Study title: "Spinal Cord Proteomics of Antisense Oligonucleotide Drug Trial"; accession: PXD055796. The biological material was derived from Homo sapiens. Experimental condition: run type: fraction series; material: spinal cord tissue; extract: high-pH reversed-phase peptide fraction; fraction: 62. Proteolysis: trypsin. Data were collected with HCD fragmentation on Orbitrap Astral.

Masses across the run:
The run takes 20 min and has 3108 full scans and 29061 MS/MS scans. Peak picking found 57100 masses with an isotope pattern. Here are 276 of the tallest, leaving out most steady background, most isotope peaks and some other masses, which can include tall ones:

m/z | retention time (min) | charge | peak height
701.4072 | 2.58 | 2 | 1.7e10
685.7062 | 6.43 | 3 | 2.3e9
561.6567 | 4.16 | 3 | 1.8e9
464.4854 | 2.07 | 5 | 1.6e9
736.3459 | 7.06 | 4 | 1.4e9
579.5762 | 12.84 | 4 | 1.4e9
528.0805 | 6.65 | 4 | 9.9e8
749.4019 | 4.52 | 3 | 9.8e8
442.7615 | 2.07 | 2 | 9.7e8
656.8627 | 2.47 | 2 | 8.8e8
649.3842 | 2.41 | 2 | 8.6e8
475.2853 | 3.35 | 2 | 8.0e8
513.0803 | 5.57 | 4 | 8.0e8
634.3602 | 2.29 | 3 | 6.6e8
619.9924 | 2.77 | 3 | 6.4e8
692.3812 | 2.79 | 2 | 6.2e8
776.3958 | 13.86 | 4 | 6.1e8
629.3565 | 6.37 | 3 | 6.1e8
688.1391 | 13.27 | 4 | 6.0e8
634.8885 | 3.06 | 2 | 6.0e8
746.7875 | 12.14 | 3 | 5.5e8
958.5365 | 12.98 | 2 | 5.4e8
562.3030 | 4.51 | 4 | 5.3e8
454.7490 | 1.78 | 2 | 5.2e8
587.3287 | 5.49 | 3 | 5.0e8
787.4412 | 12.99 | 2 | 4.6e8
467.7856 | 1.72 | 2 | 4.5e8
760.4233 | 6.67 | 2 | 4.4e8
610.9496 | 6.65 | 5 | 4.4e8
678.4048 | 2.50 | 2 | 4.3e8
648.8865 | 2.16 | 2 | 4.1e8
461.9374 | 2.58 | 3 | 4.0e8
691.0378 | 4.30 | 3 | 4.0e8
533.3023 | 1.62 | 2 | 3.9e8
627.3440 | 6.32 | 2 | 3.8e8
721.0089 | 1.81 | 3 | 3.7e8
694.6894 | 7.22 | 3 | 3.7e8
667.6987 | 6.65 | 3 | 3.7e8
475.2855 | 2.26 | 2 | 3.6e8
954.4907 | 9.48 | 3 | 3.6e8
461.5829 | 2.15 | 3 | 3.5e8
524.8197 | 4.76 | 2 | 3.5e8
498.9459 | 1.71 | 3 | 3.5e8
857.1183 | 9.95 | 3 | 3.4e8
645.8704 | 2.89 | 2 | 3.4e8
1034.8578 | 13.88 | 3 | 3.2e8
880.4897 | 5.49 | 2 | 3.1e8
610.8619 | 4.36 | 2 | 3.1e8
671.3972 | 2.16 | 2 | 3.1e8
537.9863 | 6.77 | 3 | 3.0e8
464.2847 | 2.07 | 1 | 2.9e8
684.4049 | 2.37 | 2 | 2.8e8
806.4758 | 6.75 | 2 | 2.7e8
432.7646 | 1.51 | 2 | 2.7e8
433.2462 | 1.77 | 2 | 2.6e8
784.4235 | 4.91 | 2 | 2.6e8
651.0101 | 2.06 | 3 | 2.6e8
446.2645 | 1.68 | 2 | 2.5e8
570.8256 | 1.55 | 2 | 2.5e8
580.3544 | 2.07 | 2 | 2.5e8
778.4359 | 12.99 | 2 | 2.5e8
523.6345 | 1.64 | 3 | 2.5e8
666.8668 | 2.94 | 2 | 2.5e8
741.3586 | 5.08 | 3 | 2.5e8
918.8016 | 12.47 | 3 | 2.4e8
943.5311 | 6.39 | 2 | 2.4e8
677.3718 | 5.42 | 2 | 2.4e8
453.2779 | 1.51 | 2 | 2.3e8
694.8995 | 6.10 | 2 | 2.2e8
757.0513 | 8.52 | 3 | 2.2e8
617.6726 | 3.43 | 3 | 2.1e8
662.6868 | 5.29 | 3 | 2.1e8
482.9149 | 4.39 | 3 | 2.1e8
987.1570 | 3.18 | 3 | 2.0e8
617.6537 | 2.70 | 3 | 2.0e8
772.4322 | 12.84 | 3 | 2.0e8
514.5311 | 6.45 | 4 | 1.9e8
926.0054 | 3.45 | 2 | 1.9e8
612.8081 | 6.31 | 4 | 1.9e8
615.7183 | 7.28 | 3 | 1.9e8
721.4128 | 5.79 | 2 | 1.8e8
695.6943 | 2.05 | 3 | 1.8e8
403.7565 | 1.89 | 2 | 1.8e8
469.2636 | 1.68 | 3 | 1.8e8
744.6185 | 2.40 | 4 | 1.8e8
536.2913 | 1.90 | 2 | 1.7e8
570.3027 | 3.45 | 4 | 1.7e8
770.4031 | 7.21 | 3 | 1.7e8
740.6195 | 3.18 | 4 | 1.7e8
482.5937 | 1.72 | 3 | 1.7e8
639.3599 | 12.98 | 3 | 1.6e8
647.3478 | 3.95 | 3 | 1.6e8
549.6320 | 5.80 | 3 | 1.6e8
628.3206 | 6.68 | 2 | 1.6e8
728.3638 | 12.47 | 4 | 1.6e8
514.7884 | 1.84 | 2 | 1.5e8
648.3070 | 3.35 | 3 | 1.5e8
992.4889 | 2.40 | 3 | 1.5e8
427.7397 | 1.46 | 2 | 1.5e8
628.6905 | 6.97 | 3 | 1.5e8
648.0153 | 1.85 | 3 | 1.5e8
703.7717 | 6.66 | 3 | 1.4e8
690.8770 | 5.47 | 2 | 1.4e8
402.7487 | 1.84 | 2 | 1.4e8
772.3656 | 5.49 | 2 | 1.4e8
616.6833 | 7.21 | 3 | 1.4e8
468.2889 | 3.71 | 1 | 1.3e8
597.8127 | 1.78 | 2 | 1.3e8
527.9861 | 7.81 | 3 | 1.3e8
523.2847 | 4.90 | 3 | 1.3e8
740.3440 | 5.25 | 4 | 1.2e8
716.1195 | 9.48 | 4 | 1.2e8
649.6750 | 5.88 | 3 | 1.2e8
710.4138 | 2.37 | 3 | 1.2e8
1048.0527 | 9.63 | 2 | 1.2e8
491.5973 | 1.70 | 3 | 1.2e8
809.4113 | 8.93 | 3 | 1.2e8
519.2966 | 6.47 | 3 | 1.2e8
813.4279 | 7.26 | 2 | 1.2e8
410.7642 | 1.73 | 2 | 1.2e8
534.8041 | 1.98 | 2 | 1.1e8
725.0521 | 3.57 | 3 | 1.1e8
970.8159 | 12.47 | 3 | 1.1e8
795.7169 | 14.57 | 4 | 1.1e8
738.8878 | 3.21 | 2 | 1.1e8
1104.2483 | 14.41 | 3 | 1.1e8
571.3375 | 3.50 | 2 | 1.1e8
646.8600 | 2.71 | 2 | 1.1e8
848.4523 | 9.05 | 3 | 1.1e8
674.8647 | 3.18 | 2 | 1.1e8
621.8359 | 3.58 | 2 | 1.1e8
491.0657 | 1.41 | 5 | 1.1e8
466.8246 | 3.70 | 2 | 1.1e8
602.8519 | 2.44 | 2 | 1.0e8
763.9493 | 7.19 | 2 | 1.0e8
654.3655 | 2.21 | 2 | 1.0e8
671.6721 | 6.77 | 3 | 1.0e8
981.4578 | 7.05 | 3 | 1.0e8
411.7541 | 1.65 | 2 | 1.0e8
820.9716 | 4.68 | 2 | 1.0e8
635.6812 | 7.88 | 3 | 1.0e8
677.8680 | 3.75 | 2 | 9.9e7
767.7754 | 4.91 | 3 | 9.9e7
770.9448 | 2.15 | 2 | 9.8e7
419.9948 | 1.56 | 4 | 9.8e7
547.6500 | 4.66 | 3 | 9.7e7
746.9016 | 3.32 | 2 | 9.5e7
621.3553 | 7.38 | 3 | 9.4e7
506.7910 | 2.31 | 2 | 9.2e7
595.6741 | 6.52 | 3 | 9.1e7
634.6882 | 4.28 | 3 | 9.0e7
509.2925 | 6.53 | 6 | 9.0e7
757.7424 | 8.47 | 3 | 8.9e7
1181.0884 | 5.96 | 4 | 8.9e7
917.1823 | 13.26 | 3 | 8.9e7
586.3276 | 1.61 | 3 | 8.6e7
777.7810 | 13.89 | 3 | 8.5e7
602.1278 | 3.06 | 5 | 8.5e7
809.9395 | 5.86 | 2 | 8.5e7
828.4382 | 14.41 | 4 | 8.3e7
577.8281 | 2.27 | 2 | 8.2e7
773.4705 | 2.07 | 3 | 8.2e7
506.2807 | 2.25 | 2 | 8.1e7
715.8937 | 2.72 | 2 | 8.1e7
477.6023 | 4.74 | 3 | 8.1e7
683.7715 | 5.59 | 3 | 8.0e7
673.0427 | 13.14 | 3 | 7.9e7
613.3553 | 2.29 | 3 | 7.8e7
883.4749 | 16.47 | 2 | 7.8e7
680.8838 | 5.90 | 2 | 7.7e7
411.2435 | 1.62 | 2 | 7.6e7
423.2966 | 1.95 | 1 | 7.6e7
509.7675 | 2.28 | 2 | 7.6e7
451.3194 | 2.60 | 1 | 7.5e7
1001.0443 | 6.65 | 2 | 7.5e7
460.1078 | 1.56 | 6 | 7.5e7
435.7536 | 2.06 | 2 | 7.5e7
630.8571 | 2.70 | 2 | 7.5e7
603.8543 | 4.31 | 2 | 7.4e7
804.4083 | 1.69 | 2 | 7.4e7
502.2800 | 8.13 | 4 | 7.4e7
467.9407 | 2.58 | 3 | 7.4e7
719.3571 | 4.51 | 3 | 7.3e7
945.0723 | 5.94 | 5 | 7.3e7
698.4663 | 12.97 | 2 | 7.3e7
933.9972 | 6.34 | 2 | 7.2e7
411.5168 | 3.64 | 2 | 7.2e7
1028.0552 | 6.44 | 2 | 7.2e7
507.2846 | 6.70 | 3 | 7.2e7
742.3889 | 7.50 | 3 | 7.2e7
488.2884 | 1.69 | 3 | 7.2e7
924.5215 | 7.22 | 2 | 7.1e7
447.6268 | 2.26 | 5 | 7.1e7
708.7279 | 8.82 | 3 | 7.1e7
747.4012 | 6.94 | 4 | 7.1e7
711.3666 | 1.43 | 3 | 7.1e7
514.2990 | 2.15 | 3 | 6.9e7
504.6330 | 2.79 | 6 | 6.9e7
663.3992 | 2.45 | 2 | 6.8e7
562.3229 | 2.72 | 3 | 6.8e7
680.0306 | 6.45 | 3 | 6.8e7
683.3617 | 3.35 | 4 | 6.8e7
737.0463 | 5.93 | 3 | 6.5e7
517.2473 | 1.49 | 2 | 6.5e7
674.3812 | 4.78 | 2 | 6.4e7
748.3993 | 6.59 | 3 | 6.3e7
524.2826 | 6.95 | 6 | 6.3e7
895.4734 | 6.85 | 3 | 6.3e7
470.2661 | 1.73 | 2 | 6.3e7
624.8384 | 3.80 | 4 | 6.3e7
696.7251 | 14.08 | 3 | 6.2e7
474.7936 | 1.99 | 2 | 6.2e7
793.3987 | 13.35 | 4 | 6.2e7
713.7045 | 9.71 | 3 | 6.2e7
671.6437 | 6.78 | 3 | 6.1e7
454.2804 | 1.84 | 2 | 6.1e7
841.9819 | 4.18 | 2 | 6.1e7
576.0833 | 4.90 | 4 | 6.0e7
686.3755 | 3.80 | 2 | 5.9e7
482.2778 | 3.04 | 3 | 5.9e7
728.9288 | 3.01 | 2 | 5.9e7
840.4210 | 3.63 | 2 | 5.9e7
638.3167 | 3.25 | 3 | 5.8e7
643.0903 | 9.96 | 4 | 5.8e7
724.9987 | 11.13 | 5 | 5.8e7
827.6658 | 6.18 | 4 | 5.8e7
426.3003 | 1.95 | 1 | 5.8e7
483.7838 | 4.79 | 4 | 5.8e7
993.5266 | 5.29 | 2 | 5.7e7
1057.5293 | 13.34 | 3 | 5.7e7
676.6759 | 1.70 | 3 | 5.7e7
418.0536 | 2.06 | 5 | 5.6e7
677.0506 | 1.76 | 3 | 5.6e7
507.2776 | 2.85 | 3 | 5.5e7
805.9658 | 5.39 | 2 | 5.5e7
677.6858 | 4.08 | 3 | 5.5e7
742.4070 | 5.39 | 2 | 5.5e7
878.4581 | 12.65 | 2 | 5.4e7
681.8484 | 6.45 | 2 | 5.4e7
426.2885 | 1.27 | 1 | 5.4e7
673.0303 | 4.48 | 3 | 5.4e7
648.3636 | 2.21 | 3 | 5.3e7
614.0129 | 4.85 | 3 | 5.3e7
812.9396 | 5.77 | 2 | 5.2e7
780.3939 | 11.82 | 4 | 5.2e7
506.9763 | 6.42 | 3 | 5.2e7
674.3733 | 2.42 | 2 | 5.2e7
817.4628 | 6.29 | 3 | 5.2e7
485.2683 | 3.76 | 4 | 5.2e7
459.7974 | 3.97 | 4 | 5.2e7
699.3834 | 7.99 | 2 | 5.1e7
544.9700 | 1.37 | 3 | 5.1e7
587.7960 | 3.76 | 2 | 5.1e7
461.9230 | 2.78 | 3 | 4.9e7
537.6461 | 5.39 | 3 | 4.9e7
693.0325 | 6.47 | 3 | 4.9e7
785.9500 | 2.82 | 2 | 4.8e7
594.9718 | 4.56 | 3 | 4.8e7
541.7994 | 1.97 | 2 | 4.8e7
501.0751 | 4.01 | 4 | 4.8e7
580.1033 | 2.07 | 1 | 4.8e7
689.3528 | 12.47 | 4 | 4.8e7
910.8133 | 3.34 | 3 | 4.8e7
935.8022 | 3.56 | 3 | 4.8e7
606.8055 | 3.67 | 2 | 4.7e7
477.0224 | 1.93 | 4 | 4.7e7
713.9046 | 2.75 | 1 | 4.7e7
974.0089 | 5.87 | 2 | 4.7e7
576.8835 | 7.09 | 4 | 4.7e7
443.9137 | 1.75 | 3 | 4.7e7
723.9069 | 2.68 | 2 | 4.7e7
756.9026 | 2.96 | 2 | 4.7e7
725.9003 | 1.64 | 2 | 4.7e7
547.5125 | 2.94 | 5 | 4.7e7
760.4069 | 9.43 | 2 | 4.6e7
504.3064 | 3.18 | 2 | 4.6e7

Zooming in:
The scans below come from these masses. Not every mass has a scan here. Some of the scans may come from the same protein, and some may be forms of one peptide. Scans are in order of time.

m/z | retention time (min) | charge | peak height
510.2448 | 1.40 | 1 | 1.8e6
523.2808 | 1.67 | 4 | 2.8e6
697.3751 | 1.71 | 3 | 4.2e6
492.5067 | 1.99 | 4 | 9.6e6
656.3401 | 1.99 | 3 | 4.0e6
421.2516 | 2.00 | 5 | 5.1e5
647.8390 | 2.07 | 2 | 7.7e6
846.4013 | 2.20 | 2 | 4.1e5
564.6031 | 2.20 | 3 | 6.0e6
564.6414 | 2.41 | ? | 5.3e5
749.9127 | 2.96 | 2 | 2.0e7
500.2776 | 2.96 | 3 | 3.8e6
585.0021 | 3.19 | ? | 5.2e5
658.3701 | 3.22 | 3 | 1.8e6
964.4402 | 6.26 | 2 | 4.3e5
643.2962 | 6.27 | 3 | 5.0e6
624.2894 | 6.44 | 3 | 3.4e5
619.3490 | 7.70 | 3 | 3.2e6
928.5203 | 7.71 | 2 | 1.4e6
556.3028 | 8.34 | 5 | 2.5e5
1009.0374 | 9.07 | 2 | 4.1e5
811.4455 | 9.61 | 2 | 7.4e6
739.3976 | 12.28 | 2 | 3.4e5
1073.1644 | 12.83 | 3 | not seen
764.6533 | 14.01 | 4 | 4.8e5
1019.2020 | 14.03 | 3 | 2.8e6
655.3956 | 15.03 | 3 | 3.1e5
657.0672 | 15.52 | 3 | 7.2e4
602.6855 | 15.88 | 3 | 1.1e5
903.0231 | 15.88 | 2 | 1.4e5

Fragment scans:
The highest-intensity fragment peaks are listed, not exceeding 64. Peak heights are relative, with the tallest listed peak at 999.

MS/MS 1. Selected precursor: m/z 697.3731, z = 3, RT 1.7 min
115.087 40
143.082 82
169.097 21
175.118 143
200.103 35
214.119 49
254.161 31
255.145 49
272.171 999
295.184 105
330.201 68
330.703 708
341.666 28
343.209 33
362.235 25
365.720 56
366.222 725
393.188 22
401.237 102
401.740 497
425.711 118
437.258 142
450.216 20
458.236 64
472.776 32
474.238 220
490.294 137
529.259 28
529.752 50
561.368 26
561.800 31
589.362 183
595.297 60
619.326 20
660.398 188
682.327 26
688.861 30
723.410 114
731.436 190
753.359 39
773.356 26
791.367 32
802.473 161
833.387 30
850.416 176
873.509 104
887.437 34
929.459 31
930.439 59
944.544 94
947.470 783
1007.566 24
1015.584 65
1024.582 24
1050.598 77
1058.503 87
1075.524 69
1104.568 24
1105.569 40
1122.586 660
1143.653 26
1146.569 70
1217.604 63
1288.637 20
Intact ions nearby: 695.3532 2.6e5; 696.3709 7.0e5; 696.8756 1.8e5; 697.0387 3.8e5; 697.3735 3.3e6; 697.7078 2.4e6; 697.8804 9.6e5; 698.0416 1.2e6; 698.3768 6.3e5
Possible identities:
* (+304.21)-GQVAAAAAAQPPASHGPER [65%]
* (+304.21)-GQVAAAAAAQPPASHGEPR [35%]
From: BAG family molecular chaperone regulator 3 (BAG3, O95817), if the peptide is right
Identified fragments (first sequence): y1 = 175.12, y4 = 458.24, y5 = 595.30, y6 = 682.33, y6²⁺ = 341.67, y7 = 753.36, y8 = 850.42, y8²⁺ = 425.71, y9 = 947.47, y9²⁺ = 474.24, y10 = 1075.52, y11 = 1146.57, y12 = 1217.60, y13 = 1288.64, b1 = 362.24, b2 = 490.29, b3 = 589.36, b4 = 660.40, b5 = 731.44, b6 = 802.47, b7 = 873.51, b8 = 944.54, b9 = 1015.58, b10 = 1143.65, y8-NH3 = 833.39, y9-H2O = 929.46, y9-NH3 = 930.44, y10-NH3 = 1058.50, y10-H2O²⁺ = 529.26, y10-NH3²⁺ = 529.75, a3 = 561.37, AA-CO internal = 115.09, AA internal = 143.08, PA internal = 169.10, AQ internal = 200.10, AAA internal = 214.12, PASH internal = 393.19

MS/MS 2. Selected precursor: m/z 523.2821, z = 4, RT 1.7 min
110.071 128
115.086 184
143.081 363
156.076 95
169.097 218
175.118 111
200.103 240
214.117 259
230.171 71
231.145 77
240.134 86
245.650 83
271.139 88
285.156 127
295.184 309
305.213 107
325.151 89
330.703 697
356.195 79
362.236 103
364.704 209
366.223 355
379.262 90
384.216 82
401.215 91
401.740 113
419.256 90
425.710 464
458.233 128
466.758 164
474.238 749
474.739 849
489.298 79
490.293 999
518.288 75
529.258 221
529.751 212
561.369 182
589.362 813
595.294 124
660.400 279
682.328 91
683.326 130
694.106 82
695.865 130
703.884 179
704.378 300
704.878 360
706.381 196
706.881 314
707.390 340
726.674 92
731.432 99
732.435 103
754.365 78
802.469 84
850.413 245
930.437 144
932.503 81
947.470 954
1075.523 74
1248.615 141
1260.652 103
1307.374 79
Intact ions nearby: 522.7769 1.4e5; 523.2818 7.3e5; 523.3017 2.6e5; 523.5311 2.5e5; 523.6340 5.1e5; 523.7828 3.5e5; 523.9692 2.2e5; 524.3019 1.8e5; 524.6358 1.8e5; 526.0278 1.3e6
Possible identities:
* (+304.21)-GQVAAAAAAQPPASHGPER [99%]
From: BAG family molecular chaperone regulator 3 (BAG3, O95817)
Identified fragments: y1 = 175.12, y3 = 401.22, y4 = 458.23, y5 = 595.29, y6 = 682.33, y8 = 850.41, y8²⁺ = 425.71, y9 = 947.47, y9²⁺ = 474.24, y10 = 1075.52, b1 = 362.24, b2 = 490.29, b3 = 589.36, b4 = 660.40, b5 = 731.43, b6 = 802.47, y9-NH3 = 930.44, y10-H2O²⁺ = 529.26, y10-NH3²⁺ = 529.75, a3 = 561.37, AA-CO internal = 115.09, AA internal = 143.08, PA internal = 169.10, AQ internal = 200.10, AAA internal = 214.12, AAQ internal = 271.14, AAAA internal = 285.16, Imm-H = 110.07, tag ion = 305.21, y9²⁺ iso1 = 474.74

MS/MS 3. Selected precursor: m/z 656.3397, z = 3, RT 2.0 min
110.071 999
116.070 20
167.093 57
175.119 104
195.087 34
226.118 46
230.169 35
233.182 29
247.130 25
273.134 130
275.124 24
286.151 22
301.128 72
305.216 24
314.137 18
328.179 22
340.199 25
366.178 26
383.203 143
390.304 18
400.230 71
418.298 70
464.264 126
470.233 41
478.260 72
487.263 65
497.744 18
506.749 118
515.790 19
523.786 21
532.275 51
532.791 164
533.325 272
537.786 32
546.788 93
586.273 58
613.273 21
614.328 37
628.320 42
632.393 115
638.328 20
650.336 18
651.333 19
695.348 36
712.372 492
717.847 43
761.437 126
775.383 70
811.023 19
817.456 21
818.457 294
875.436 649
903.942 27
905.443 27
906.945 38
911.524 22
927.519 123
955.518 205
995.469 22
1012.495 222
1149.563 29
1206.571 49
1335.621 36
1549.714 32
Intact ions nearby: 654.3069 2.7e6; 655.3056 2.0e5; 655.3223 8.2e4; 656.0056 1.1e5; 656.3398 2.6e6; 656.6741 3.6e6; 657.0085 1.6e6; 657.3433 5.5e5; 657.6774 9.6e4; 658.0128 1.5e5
Possible identities:
* (+304.21)-IDVEGHHYGPASPQR [99%]
From: Glycerophosphocholine cholinephosphodiesterase ENPP6 (ENPP6, Q6UWR7)
Identified fragments: y1 = 175.12, y3 = 400.23, y4 = 487.26, y6²⁺ = 328.18, y7 = 712.37, y8 = 875.44, y9 = 1012.50, y9²⁺ = 506.75, y10 = 1149.56, y11 = 1206.57, y12 = 1335.62, y13²⁺ = 717.85, y14 = 1549.71, b1 = 418.30, b2 = 533.33, b3 = 632.39, b4 = 761.44, b5 = 818.46, b6 = 955.52, b6²⁺ = 478.26, b7²⁺ = 546.79, b8²⁺ = 628.32, y2-NH3 = 286.15, y3-NH3 = 383.20, y4-NH3 = 470.23, y6-NH3 = 638.33, y7-NH3 = 695.35, y9-NH3 = 995.47, y9-H2O²⁺ = 497.74, b7-H2O²⁺ = 537.79, b12-H2O²⁺ = 775.38, a1 = 390.30, a6 = 927.52, precursor-H2O³⁺ = 650.34, GH-CO internal = 167.09, GH internal = 195.09, PQ internal = 226.12, HH-CO internal = 247.13, HY-CO internal = 273.13, HH internal = 275.12, HY internal = 301.13, Imm-H = 110.07, tag ion = 305.22

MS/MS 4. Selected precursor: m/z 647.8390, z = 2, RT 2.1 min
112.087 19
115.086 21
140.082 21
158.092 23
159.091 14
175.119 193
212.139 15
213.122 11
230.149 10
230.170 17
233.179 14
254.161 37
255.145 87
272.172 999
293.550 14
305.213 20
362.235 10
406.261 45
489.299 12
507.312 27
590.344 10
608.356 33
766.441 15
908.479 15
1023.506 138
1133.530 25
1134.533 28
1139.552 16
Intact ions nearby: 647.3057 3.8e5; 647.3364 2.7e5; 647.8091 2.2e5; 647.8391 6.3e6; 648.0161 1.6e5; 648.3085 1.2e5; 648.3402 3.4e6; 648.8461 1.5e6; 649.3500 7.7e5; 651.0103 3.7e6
Possible identities:
* (+304.21)-TTTWNDPR [99%]
From: BAG family molecular chaperone regulator 3 (BAG3, O95817)
Identified fragments: y1 = 175.12, y2 = 272.17, b1 = 406.26, b2 = 507.31, b3 = 608.36, b5 = 908.48, b6 = 1023.51, y1-NH3 = 158.09, y2-H2O = 254.16, y2-NH3 = 255.15, b2-H2O = 489.30, b3-H2O = 590.34, Imm-R-NH3 = 112.09, Imm-W = 159.09, tag ion = 305.21

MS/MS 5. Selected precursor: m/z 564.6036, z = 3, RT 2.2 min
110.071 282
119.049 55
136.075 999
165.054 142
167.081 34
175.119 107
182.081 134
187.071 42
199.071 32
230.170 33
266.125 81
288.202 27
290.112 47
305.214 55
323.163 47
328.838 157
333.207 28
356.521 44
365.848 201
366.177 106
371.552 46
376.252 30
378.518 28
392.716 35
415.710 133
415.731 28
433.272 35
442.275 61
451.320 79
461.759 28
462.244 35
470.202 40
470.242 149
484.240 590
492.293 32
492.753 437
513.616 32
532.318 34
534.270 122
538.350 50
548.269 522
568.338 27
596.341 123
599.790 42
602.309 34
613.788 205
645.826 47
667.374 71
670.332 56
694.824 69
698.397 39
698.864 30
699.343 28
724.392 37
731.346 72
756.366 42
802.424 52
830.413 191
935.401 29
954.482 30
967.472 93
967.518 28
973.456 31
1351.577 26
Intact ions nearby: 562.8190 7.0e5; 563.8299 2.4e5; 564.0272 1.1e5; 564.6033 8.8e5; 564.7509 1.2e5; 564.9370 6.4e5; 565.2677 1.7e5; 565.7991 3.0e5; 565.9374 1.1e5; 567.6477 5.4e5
Possible identities:
* (+304.21)-HC(+57.02)EVHQMIGNY [99%]
From: Glycerophosphocholine cholinephosphodiesterase ENPP6 (ENPP6, Q6UWR7)
Identified fragments: y1 = 182.08, b1 = 442.28, b2 = 602.31, b3 = 731.35, b3²⁺ = 366.18, b4 = 830.41, b4²⁺ = 415.71, b5 = 967.47, b5²⁺ = 484.24, b6²⁺ = 548.27, b7²⁺ = 613.79, b8²⁺ = 670.33, a4 = 802.42, HQ internal = 266.13, Imm-H = 110.07, Imm-Y = 136.08, tag ion = 305.21

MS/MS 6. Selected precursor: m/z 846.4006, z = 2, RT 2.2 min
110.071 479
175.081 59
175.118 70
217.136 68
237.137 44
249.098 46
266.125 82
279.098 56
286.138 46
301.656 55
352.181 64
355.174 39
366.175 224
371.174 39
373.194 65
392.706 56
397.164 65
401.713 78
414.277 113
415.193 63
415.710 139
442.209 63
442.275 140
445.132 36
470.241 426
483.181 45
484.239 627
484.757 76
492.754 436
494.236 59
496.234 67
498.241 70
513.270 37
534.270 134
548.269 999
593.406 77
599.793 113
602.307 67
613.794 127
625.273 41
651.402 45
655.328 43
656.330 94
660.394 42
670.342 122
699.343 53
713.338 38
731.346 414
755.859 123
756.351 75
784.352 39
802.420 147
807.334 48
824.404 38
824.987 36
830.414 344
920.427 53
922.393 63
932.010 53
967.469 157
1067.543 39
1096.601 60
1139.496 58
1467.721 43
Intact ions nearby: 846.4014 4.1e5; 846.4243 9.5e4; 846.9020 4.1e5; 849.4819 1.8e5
Same neutral mass as scan 5, in a different charge state and at about the same time. Recurring here: that scan's b2, b3, b4, b5, b5²⁺, b6²⁺, b7²⁺ and b8²⁺.
Possible identities:
* (+304.21)-HC(+57.02)EVHQMIGNY [99%]
From: Glycerophosphocholine cholinephosphodiesterase ENPP6 (ENPP6, Q6UWR7)
Identified fragments: b1 = 442.28, b2 = 602.31, b3 = 731.35, b4 = 830.41, b5 = 967.47, b5²⁺ = 484.24, b6²⁺ = 548.27, b7²⁺ = 613.79, b8²⁺ = 670.34, b10²⁺ = 755.86, y2-NH3 = 279.10, b3-H2O = 713.34, a1 = 414.28, a4 = 802.42, HQ internal = 266.13, EVH internal = 366.18, HQM internal = 397.16, EVHQ internal = 494.24, VHQM internal = 496.23, Imm-H = 110.07

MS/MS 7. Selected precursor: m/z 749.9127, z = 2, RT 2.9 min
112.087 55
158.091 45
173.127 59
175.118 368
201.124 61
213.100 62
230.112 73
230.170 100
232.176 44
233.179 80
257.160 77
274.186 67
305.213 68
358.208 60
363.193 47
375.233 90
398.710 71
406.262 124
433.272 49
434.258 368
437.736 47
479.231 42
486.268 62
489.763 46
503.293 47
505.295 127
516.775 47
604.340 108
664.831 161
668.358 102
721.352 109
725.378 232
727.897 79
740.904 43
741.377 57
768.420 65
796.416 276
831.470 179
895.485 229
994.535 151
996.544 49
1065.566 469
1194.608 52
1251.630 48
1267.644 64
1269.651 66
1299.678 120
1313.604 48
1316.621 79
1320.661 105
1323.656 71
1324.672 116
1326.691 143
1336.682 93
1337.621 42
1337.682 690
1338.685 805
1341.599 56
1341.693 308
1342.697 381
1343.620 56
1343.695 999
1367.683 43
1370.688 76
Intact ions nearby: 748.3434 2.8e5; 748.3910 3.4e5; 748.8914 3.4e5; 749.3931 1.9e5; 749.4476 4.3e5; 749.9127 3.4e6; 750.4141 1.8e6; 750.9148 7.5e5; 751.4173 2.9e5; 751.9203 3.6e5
Possible identities:
* (+304.21)-EAYGAVTQTVR [99%]
From: Phosphomevalonate kinase (PMVK, Q15126)
Identified fragments: y1 = 175.12, y2 = 274.19, y3 = 375.23, y4 = 503.29, y5 = 604.34, y8 = 831.47, y9 = 994.54, y10 = 1065.57, b1 = 434.26, b2 = 505.30, b3 = 668.36, b4 = 725.38, b5 = 796.42, b6 = 895.49, b7 = 996.54, y1-NH3 = 158.09, y2-NH3 = 257.16, y3-NH3 = 358.21, y4-NH3 = 486.27, a1 = 406.26, a5 = 768.42, precursor-H2O²⁺ = 740.90, Imm-R-NH3 = 112.09, tag ion = 305.21

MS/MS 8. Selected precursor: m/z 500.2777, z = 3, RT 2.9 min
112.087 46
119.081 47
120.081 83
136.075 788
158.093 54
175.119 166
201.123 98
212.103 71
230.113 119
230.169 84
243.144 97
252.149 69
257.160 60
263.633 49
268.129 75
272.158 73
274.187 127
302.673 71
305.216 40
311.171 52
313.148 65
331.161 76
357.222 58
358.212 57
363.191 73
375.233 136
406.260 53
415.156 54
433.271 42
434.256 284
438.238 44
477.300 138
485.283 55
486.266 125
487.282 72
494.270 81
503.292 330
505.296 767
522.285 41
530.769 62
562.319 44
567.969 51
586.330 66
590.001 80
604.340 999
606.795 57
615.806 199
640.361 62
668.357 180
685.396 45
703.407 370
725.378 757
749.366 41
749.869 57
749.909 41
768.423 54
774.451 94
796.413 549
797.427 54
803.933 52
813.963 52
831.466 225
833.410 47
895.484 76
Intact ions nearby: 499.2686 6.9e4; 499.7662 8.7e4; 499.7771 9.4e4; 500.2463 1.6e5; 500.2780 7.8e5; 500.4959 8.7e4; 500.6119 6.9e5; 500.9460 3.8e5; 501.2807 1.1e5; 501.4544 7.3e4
The same neutral mass as scan 7, at another charge and at about the same time. The peaks in common include scan 7's b5, b6, y1, y2, y3, y4, y5 and y8.
Possible identities:
* (+304.21)-EAYGAVTQTVR [99%]
From: Phosphomevalonate kinase (PMVK, Q15126)
Identified fragments: y1 = 175.12, y2 = 274.19, y3 = 375.23, y4 = 503.29, y4²⁺ = 252.15, y5 = 604.34, y5²⁺ = 302.67, y6 = 703.41, y7 = 774.45, y8 = 831.47, b1 = 434.26, b2 = 505.30, b3 = 668.36, b4 = 725.38, b5 = 796.41, b6 = 895.48, y1-NH3 = 158.09, y2-NH3 = 257.16, y3-H2O = 357.22, y4-H2O = 485.28, y4-NH3 = 486.27, y4-H2O²⁺ = 243.14, y5-H2O = 586.33, y6-H2O = 685.40, b2-H2O = 487.28, a1 = 406.26, a2 = 477.30, a3 = 640.36, a5 = 768.42, precursor-H2O³⁺ = 494.27, precursor²⁺ = 749.91, VT internal = 201.12, TQ-H2O internal = 212.10, TQ internal = 230.11, AVT internal = 272.16, TQT-H2O internal = 313.15, TQT internal = 331.16, Imm-R-NH3 = 112.09, Imm-Y = 136.08, tag ion = 305.22

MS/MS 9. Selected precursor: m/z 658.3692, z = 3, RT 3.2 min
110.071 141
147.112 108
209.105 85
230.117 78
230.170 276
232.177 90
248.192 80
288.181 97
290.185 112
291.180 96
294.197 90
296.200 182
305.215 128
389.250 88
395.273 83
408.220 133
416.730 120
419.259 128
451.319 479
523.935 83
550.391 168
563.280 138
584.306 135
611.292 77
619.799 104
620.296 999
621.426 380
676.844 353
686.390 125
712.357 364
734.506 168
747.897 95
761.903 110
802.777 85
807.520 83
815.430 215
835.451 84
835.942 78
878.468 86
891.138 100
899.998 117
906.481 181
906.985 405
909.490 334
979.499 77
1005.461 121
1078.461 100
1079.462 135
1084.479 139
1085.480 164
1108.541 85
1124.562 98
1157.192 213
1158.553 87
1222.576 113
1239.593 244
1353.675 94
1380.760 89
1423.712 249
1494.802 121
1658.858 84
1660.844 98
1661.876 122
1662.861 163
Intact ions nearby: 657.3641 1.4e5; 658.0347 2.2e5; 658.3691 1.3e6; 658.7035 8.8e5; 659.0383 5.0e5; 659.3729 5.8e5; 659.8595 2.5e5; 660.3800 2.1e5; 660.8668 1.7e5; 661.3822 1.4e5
Possible identities:
* (+304.21)-NRQEYEDIAVK(+304.21) [99%]
From: UDP-N-acetylglucosamine--peptide N-acetylglucosaminyltransferase 110 kDa subunit (OGT, O15294)
Identified fragments: y1 = 451.32, y2 = 550.39, y3 = 621.43, y4 = 734.51, b1 = 419.26, b2²⁺ = 288.18, b4²⁺ = 416.73, b6 = 1124.56, b7 = 1239.59, b7²⁺ = 620.30, b8²⁺ = 676.84, b9 = 1423.71, b9²⁺ = 712.36, b10²⁺ = 761.90, y9-H2O = 1380.76, b3-NH3 = 686.39, b4-NH3 = 815.43, b4-NH3²⁺ = 408.22, b7-NH3 = 1222.58, b7-H2O²⁺ = 611.29, tag ion = 305.22

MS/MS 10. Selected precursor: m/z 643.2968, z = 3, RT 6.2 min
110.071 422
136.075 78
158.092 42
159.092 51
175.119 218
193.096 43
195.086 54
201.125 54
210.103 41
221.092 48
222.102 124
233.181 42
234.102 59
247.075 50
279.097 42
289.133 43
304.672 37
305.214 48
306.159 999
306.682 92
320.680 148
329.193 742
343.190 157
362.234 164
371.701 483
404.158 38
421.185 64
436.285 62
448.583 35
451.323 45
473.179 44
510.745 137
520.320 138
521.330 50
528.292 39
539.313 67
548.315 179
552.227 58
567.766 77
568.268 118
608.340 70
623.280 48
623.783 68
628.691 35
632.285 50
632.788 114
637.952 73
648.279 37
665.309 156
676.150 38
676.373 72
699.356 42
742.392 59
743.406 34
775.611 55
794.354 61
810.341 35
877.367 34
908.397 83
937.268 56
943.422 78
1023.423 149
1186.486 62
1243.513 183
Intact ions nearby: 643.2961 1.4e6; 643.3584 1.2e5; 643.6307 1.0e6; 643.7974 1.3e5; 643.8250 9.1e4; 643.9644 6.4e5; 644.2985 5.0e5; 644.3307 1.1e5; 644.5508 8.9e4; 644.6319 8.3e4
Possible identities:
* (+304.21)-GWHGYDNELMDMR [99%]
From: Glycerophosphocholine cholinephosphodiesterase ENPP6 (ENPP6, Q6UWR7)
Identified fragments: y1 = 175.12, y2 = 306.16, y3 = 421.19, y4 = 552.23, y5 = 665.31, y6 = 794.35, y7 = 908.40, y8 = 1023.42, y9 = 1186.49, y10 = 1243.51, b1 = 362.23, b2 = 548.32, b3²⁺ = 343.19, b4 = 742.39, b4²⁺ = 371.70, b6²⁺ = 510.75, b7²⁺ = 567.77, b8²⁺ = 632.29, y1-NH3 = 158.09, y2-NH3 = 289.13, y3-NH3 = 404.16, y5-NH3 = 648.28, b8-H2O²⁺ = 623.28, a2 = 520.32, GY-CO internal = 193.10, HG internal = 195.09, GY internal = 221.09, MD internal = 247.08, YD internal = 279.10, HGYD internal = 473.18, Imm-H = 110.07, Imm-Y = 136.08, Imm-W = 159.09, tag ion = 305.21, b8-H2O²⁺ iso1 = 623.78

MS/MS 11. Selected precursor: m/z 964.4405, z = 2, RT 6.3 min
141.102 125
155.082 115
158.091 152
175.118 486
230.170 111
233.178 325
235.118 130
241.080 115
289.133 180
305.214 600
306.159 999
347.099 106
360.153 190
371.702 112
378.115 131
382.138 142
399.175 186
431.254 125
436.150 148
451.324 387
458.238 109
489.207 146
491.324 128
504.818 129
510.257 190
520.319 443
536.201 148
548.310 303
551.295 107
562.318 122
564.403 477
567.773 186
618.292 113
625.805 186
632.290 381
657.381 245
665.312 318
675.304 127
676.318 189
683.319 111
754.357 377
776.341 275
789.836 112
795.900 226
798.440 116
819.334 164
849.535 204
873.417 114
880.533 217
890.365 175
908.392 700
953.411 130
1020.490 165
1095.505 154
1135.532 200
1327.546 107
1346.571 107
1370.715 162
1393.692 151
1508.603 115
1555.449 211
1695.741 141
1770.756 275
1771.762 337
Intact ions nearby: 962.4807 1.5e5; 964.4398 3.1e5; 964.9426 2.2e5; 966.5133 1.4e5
The same neutral mass as scan 10, at another charge and at about the same time. Recurring here: that scan's b2, b7²⁺, b8²⁺, y1, y2, y5 and y7.
Possible identities:
* (+304.21)-GWHGYDNELMDMR [99%]
From: Glycerophosphocholine cholinephosphodiesterase ENPP6 (ENPP6, Q6UWR7)
Identified fragments: y1 = 175.12, y2 = 306.16, y5 = 665.31, y7 = 908.39, b2 = 548.31, b6 = 1020.49, b7²⁺ = 567.77, b8²⁺ = 632.29, b10²⁺ = 754.36, y1-NH3 = 158.09, y2-NH3 = 289.13, y6-H2O = 776.34, a2 = 520.32, a3 = 657.38, MDM internal = 378.12, tag ion = 305.21

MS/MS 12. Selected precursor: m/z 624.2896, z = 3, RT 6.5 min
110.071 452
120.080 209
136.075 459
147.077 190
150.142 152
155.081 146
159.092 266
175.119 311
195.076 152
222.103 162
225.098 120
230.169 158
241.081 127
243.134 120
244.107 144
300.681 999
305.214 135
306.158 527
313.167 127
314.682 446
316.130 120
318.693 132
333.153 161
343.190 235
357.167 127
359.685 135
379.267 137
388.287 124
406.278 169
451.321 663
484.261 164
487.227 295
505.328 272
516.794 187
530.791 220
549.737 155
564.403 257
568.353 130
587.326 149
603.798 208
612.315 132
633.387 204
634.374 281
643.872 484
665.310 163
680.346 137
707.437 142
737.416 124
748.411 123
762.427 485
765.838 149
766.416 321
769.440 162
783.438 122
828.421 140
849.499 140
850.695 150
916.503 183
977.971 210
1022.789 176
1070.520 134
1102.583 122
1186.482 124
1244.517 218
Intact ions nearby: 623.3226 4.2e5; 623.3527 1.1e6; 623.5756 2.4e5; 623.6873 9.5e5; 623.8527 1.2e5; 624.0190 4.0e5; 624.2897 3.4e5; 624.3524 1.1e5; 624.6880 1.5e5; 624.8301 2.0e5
Possible identities: no reliable match

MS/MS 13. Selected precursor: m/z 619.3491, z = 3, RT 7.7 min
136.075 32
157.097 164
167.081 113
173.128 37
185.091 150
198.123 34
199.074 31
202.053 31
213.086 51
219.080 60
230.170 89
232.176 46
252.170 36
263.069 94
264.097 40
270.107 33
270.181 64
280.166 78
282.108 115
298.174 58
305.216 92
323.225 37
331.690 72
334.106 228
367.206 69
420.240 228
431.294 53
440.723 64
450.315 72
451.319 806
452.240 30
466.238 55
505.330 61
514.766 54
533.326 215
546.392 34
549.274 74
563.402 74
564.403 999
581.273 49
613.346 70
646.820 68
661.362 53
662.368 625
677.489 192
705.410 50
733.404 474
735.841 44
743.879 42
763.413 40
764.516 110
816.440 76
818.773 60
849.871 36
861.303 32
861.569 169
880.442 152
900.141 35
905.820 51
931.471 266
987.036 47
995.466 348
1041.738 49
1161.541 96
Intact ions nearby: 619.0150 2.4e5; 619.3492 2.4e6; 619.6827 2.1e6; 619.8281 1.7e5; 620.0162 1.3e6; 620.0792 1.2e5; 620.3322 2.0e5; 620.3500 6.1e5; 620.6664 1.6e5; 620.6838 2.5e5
Possible identities:
* (+304.21)-DIEAM(+15.99)DPSILK(+304.21) [99%]
From: Vesicle-fusing ATPase (NSF, P46459)
Identified fragments: y1 = 451.32, y2 = 564.40, y3 = 677.49, y4 = 764.52, y5 = 861.57, y5²⁺ = 431.29, b1 = 420.24, b2 = 533.33, b3 = 662.37, b4 = 733.40, b5 = 880.44, b6 = 995.47, y2-H2O = 546.39, b5-CH4SO = 816.44, b6-CH4SO = 931.47, b8-H2O = 1161.54, a2 = 505.33, a4 = 705.41, precursor-H2O³⁺ = 613.35, PS-CO internal = 157.10, PS-H2O internal = 167.08, PS internal = 185.09, DP internal = 213.09, AM(+15.99) internal = 219.08, M(+15.99)D internal = 263.07, PSI-H2O internal = 280.17, PSI internal = 298.17, AM(+15.99)D internal = 334.11, tag ion = 305.22

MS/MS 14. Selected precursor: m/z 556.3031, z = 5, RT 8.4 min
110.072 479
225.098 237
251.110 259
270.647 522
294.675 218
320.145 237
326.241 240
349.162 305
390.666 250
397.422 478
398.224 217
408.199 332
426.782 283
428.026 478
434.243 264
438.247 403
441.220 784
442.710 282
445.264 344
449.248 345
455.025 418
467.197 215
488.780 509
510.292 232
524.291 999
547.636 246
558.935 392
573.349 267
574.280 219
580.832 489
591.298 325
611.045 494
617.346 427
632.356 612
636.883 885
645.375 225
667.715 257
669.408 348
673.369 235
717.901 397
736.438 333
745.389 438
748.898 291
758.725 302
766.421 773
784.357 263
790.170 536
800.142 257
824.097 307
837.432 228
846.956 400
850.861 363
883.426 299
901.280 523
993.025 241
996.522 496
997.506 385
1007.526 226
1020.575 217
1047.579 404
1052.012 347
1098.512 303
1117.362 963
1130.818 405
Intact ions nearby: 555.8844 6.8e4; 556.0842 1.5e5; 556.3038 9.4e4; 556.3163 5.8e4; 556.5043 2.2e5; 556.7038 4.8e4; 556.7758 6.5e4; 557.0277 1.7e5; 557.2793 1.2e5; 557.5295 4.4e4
Possible identities:
* (+304.21)-RLEGDTALQGVSHIIVDEVHER [99%]
From: Putative ATP-dependent RNA helicase DHX57 (DHX57, Q6P158)
Identified fragments: y3 = 441.22, y4²⁺ = 270.65, y6 = 784.36, y7 = 883.43, y8 = 996.52, y13²⁺ = 745.39, b5²⁺ = 438.25, b7 = 1047.58, b7²⁺ = 524.29, b8²⁺ = 580.83, b10²⁺ = 673.37, b12²⁺ = 766.42, b15³⁺ = 632.36, IIV internal = 326.24, Imm-H = 110.07

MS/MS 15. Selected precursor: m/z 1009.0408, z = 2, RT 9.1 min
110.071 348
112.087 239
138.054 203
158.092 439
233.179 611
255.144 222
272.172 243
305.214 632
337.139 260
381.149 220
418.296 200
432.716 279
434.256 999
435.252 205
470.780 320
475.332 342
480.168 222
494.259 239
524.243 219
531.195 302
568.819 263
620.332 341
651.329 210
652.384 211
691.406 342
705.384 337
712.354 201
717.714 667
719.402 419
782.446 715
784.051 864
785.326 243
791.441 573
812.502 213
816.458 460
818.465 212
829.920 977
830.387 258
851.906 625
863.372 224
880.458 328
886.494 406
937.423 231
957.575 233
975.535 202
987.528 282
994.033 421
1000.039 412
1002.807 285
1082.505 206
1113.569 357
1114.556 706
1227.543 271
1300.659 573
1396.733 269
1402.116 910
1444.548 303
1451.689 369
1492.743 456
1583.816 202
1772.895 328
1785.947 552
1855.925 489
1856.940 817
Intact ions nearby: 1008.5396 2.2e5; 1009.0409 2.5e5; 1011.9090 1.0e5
Possible identities:
* (+304.21)-EWVAIESDSVQPVPR isolated at M+1 [70%]
From: Beta-Ala-His dipeptidase (CNDP1, Q96KN2), if the peptide is right
Identified fragments: y2 = 272.17, y7 = 782.45, y10 = 1113.57, y13 = 1396.73, b1 = 434.26, b2 = 620.33, b3 = 719.40, y1-NH3 = 158.09, y2-NH3 = 255.14, y8-NH3 = 880.46, a3 = 691.41, precursor-NH3²⁺ = 1000.04, Imm-R-NH3 = 112.09, tag ion = 305.21

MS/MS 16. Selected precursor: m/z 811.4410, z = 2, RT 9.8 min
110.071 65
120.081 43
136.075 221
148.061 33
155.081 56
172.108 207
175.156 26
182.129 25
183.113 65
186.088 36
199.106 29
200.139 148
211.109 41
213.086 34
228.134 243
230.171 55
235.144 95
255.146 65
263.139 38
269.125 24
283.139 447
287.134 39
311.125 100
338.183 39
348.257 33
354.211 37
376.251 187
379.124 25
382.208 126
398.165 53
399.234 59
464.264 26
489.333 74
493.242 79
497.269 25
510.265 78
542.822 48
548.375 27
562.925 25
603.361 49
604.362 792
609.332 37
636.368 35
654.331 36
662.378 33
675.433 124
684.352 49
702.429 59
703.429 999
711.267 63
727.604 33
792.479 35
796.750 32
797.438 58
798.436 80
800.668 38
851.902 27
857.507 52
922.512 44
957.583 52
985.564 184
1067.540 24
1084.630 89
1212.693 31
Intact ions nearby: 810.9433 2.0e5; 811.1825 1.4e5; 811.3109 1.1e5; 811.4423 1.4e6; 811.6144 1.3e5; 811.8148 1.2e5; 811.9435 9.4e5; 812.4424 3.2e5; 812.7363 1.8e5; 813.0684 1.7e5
Possible identities:
* (+304.21)-AIDVPGQVQVYE [99%]
From: BAG family molecular chaperone regulator 3 (BAG3, O95817)
Identified fragments: y1 = 148.06, y2 = 311.13, b1 = 376.25, b2 = 489.33, b3 = 604.36, b4 = 703.43, b6 = 857.51, b7 = 985.56, b8 = 1084.63, b9 = 1212.69, a1 = 348.26, a4 = 675.43, PG internal = 155.08, GQ internal = 186.09, QV-CO internal = 200.14, QV internal = 228.13, VY-CO internal = 235.14, VY internal = 263.14, PGQ internal = 283.14, VPGQ internal = 382.21, PGQVQ internal = 510.27, PGQVQV internal = 609.33, Imm-Y = 136.08

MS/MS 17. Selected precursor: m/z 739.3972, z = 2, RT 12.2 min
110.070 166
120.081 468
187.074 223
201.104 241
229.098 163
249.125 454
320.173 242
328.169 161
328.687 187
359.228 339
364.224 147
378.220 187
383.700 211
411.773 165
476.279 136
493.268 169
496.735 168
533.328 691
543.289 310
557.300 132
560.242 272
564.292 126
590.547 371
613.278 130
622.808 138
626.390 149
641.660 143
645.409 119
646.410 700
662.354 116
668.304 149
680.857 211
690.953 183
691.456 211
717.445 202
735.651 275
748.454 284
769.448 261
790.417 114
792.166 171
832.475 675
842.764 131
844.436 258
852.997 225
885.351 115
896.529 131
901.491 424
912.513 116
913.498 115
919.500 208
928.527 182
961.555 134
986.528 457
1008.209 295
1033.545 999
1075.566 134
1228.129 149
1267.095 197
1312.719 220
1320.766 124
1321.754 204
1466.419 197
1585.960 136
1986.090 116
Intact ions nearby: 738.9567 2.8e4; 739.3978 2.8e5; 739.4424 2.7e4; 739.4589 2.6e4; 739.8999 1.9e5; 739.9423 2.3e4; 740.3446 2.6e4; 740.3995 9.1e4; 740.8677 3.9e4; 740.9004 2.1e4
Possible identities:
* (+304.21)-DLIADSNPMVV [99%]
From: AP-2 complex subunit beta (AP2B1, P63010)
Identified fragments: b2 = 533.33, b3 = 646.41, b4 = 717.45, b5 = 832.48, b6 = 919.50, b7 = 1033.55, b6-H2O = 901.49, PMV internal = 328.17

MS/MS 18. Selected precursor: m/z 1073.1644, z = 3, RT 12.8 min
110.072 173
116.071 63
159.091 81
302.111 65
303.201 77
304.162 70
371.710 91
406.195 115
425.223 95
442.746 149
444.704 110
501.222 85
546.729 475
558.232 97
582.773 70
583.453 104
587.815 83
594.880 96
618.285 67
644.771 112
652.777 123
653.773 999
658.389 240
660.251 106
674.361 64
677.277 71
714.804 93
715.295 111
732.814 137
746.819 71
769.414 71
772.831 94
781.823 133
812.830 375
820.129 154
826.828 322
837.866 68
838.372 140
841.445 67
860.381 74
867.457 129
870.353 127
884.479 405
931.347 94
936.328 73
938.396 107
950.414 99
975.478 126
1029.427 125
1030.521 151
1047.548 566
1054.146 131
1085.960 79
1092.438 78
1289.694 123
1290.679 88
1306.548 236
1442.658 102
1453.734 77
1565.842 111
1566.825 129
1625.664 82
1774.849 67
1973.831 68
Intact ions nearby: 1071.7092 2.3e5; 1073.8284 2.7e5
Possible identities:
* (+304.21)-THC(+57.02)DC(+57.02)NVDWC(+57.02)LYEIYPELQIER [90%]
From: Amyloid beta A4 precursor protein-binding family B member 1-interacting protein (APBB1IP, Q7Z5R6)
Identified fragments: y2 = 304.16, y5 = 658.39, y7 = 884.48, y7²⁺ = 442.75, y8 = 1047.55, y10 = 1289.69, y12 = 1565.84, b6 = 1092.44, b6²⁺ = 546.73, b8 = 1306.55, b8²⁺ = 653.77, b9²⁺ = 746.82, b10²⁺ = 826.83, b13²⁺ = 1029.43, b14²⁺ = 1085.96, y6-H2O = 769.41, y7-NH3 = 867.46, y8-NH3 = 1030.52, b8-H2O²⁺ = 644.77, DW internal = 302.11, LYE internal = 406.20, Imm-H = 110.07, Imm-W = 159.09

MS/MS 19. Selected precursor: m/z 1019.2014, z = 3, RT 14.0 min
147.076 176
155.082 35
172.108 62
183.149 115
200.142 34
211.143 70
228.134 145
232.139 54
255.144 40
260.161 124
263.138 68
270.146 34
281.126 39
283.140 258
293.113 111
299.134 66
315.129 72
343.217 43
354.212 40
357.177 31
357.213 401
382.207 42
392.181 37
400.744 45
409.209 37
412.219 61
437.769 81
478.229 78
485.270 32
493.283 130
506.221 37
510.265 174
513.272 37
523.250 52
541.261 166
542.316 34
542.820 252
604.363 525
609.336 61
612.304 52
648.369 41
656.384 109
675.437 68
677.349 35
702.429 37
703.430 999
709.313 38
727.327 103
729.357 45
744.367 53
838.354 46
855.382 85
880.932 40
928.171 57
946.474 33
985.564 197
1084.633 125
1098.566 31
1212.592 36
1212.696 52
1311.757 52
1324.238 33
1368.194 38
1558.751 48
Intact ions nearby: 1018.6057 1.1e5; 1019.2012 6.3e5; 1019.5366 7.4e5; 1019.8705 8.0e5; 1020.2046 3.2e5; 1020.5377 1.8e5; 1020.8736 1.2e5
Compared with scan 16, the neutral mass is about 1433.71 Da heavier. The peaks in common include that scan's b3, b4, b7, b8 and b9.
Possible identities:
* (+304.21)-AIDVPGQVQVYELQPSNLEADQPLQ [90%]
From: BAG family molecular chaperone regulator 3 (BAG3, O95817)
Identified fragments: y1 = 147.08, y2 = 260.16, y3 = 357.21, y4 = 485.27, b3 = 604.36, b4 = 703.43, b7 = 985.56, b8 = 1084.63, b9 = 1212.70, b10 = 1311.76, a4 = 675.44, PG internal = 155.08, PL-CO internal = 183.15, PL internal = 211.14, QV internal = 228.13, VY internal = 263.14, PSN-H2O internal = 281.13, PGQ internal = 283.14, YE internal = 293.11, PSN internal = 299.13, ADQ internal = 315.13, NLE internal = 357.18, VPGQ internal = 382.21, VYE internal = 392.18, PSNL internal = 412.22, PGQVQ internal = 510.27, PSNLE internal = 541.26, PGQVQV internal = 609.34

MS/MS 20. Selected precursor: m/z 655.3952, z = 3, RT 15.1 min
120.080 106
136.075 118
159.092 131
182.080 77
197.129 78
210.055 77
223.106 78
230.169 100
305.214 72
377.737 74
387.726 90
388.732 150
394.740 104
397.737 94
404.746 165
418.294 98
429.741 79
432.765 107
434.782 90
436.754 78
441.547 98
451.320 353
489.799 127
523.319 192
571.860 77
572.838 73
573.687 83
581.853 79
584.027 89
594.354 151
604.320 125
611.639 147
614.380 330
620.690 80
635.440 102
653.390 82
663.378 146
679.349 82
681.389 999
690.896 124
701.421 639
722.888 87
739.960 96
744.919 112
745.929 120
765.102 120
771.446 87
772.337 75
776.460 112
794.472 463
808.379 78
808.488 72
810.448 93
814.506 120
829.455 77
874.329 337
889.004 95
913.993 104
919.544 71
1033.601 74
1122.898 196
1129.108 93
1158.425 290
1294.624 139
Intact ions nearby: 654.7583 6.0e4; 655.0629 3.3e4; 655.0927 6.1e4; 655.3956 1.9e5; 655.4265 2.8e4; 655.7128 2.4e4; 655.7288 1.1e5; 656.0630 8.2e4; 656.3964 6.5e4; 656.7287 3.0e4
Possible identities:
* (+304.21)-FAASLISGVLSYK(+304.21) [99%]
From: Choline O-acetyltransferase (CHAT, P28329)
Identified fragments: y1 = 451.32, y2 = 614.38, y3 = 701.42, y4 = 814.51, b2 = 523.32, b3 = 594.35, b4 = 681.39, b5 = 794.47, b4-H2O = 663.38, b5-H2O = 776.46, b8-H2O = 1033.60, a4 = 653.39, Imm-F = 120.08, Imm-Y = 136.08, tag ion = 305.21

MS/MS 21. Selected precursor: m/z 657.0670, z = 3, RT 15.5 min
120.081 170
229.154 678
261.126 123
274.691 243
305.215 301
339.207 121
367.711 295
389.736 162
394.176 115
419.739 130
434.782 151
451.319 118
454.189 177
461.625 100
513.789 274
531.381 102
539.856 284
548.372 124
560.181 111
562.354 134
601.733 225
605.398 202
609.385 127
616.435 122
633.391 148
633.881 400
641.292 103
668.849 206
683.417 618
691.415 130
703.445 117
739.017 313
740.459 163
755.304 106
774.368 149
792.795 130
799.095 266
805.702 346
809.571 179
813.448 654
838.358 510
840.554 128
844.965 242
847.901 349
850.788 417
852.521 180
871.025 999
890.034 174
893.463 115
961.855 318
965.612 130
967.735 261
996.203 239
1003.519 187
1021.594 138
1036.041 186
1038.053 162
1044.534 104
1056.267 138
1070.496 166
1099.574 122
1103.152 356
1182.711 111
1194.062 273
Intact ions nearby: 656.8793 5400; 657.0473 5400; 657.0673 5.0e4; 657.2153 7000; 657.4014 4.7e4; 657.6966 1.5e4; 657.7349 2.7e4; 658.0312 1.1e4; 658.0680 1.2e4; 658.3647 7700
Possible identities:
* (+304.21)-MK(+304.21)PLMGVIYVPL [98%]
From: Protein-L-isoaspartate(D-aspartate) O-methyltransferase (PCMT1, P22061)
Identified fragments: y2 = 229.15, y6 = 703.45, b2²⁺ = 434.78, b3 = 965.61, b4²⁺ = 539.86, b6²⁺ = 633.88, b7²⁺ = 683.42, b10²⁺ = 871.03, a2 = 840.55, tag ion = 305.22

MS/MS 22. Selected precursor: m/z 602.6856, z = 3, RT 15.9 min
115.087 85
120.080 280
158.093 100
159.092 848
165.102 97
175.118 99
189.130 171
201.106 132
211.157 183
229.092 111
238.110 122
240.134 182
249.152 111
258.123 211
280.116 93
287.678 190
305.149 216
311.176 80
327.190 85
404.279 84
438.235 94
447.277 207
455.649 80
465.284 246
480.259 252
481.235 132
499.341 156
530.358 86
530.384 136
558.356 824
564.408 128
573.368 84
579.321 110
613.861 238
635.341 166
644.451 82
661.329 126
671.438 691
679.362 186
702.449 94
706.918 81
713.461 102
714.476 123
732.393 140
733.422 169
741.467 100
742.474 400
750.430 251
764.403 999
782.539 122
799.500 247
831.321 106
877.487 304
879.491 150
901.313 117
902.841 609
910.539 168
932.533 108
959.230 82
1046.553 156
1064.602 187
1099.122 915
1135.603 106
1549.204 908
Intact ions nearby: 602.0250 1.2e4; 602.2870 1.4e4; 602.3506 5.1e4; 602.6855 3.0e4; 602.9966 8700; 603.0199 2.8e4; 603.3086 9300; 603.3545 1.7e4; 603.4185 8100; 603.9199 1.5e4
Possible identities:
* (+304.21)-GPVLAWINAVSAFR isolated at M+1 [99%]
From: Beta-Ala-His dipeptidase (CNDP1, Q96KN2)
Identified fragments: y1 = 175.12, y4 = 480.26, y5 = 579.32, y7 = 764.40, y8 = 877.49, b3 = 558.36, b4 = 671.44, b5 = 742.47, y1-NH3 = 158.09, y9-NH3 = 1046.55, b6-H2O = 910.54, a3 = 530.36, a5 = 714.48, Imm-F = 120.08, Imm-W = 159.09

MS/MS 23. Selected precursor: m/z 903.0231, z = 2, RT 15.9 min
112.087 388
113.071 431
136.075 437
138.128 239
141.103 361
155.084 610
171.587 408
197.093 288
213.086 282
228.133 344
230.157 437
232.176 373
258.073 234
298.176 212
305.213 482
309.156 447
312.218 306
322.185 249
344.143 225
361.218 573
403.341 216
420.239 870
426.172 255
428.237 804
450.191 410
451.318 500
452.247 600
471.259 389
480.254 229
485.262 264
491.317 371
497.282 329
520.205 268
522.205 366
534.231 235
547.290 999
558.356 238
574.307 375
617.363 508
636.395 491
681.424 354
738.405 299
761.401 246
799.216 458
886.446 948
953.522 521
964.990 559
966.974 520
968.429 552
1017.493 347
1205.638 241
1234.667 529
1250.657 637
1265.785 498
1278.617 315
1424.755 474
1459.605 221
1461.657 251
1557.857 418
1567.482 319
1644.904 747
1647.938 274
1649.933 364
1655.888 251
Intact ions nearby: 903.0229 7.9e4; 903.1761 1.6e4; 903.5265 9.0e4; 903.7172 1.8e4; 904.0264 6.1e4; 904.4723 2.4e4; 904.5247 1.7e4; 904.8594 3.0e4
Possible identities:
* (+304.21)-GPVLAWINAVSAFR [60%]
From: Beta-Ala-His dipeptidase (CNDP1, Q96KN2), if the peptide is right
Identified fragments: y2 = 322.19, y4 = 480.25, b3 = 558.36, Imm-R-NH3 = 112.09, tag ion = 305.21

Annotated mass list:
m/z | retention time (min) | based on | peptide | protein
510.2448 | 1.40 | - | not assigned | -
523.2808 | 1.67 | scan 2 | (+304.21)-GQVAAAAAAQPPASHGPER | BAG3
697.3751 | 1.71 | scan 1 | (+304.21)-GQVAAAAAAQPPASHGPER (uncertain) | BAG3, if the peptide is right
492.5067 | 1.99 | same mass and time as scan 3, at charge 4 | (+304.21)-IDVEGHHYGPASPQR | ENPP6
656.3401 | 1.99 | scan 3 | (+304.21)-IDVEGHHYGPASPQR | ENPP6
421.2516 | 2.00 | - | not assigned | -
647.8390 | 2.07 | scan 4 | (+304.21)-TTTWNDPR | BAG3
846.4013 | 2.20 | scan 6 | (+304.21)-HC(+57.02)EVHQMIGNY | ENPP6
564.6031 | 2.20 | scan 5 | (+304.21)-HC(+57.02)EVHQMIGNY | ENPP6
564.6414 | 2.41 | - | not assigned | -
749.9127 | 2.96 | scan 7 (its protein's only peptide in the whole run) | (+304.21)-EAYGAVTQTVR | PMVK (rests on one peptide)
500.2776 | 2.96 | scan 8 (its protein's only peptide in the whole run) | (+304.21)-EAYGAVTQTVR | PMVK (rests on one peptide)
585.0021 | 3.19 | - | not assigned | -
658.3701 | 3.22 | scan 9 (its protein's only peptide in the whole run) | (+304.21)-NRQEYEDIAVK(+304.21) | OGT (rests on one peptide)
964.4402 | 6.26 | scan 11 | (+304.21)-GWHGYDNELMDMR | ENPP6
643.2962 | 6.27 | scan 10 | (+304.21)-GWHGYDNELMDMR | ENPP6
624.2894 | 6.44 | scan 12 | not assigned | -
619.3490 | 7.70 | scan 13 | (+304.21)-DIEAM(+15.99)DPSILK(+304.21) | NSF
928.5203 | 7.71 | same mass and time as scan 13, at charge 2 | (+304.21)-DIEAM(+15.99)DPSILK(+304.21) | NSF
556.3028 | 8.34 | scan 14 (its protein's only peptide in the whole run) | (+304.21)-RLEGDTALQGVSHIIVDEVHER | DHX57 (rests on one peptide)
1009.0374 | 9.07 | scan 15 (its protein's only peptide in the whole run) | (+304.21)-EWVAIESDSVQPVPR isolated at M+1 (uncertain) | CNDP1, if the peptide is right (rests on one peptide)
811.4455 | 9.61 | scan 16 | (+304.21)-AIDVPGQVQVYE | BAG3
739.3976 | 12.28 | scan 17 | (+304.21)-DLIADSNPMVV | AP2B1
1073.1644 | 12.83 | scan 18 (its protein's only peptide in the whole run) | (+304.21)-THC(+57.02)DC(+57.02)NVDWC(+57.02)LYEIYPELQIER | APBB1IP (rests on one peptide)
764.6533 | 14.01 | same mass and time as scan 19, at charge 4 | (+304.21)-AIDVPGQVQVYELQPSNLEADQPLQ | BAG3
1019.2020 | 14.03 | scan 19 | (+304.21)-AIDVPGQVQVYELQPSNLEADQPLQ | BAG3
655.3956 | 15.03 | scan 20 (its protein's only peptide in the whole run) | (+304.21)-FAASLISGVLSYK(+304.21) | CHAT (rests on one peptide)
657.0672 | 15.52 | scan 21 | (+304.21)-MK(+304.21)PLMGVIYVPL | PCMT1
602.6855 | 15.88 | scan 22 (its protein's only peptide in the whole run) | (+304.21)-GPVLAWINAVSAFR isolated at M+1 | CNDP1 (rests on one peptide)
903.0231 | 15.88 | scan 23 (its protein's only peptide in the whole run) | (+304.21)-GPVLAWINAVSAFR (uncertain) | CNDP1, if the peptide is right (rests on one peptide)

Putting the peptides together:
- Scans 2, 4, 16 and 19: 4 peptides of BAG family molecular chaperone regulator 3 (BAG3, O95817). These scans cover residues 46-53, 152-170 and 498-522 of its 575 residues. Scan 1 may belong here too.
- Scans 3, 5, 6, 10 and 11: 3 peptides of Glycerophosphocholine cholinephosphodiesterase ENPP6 (ENPP6, Q6UWR7). These scans cover residues 83-93, 192-206 and 352-364 of its 440 residues.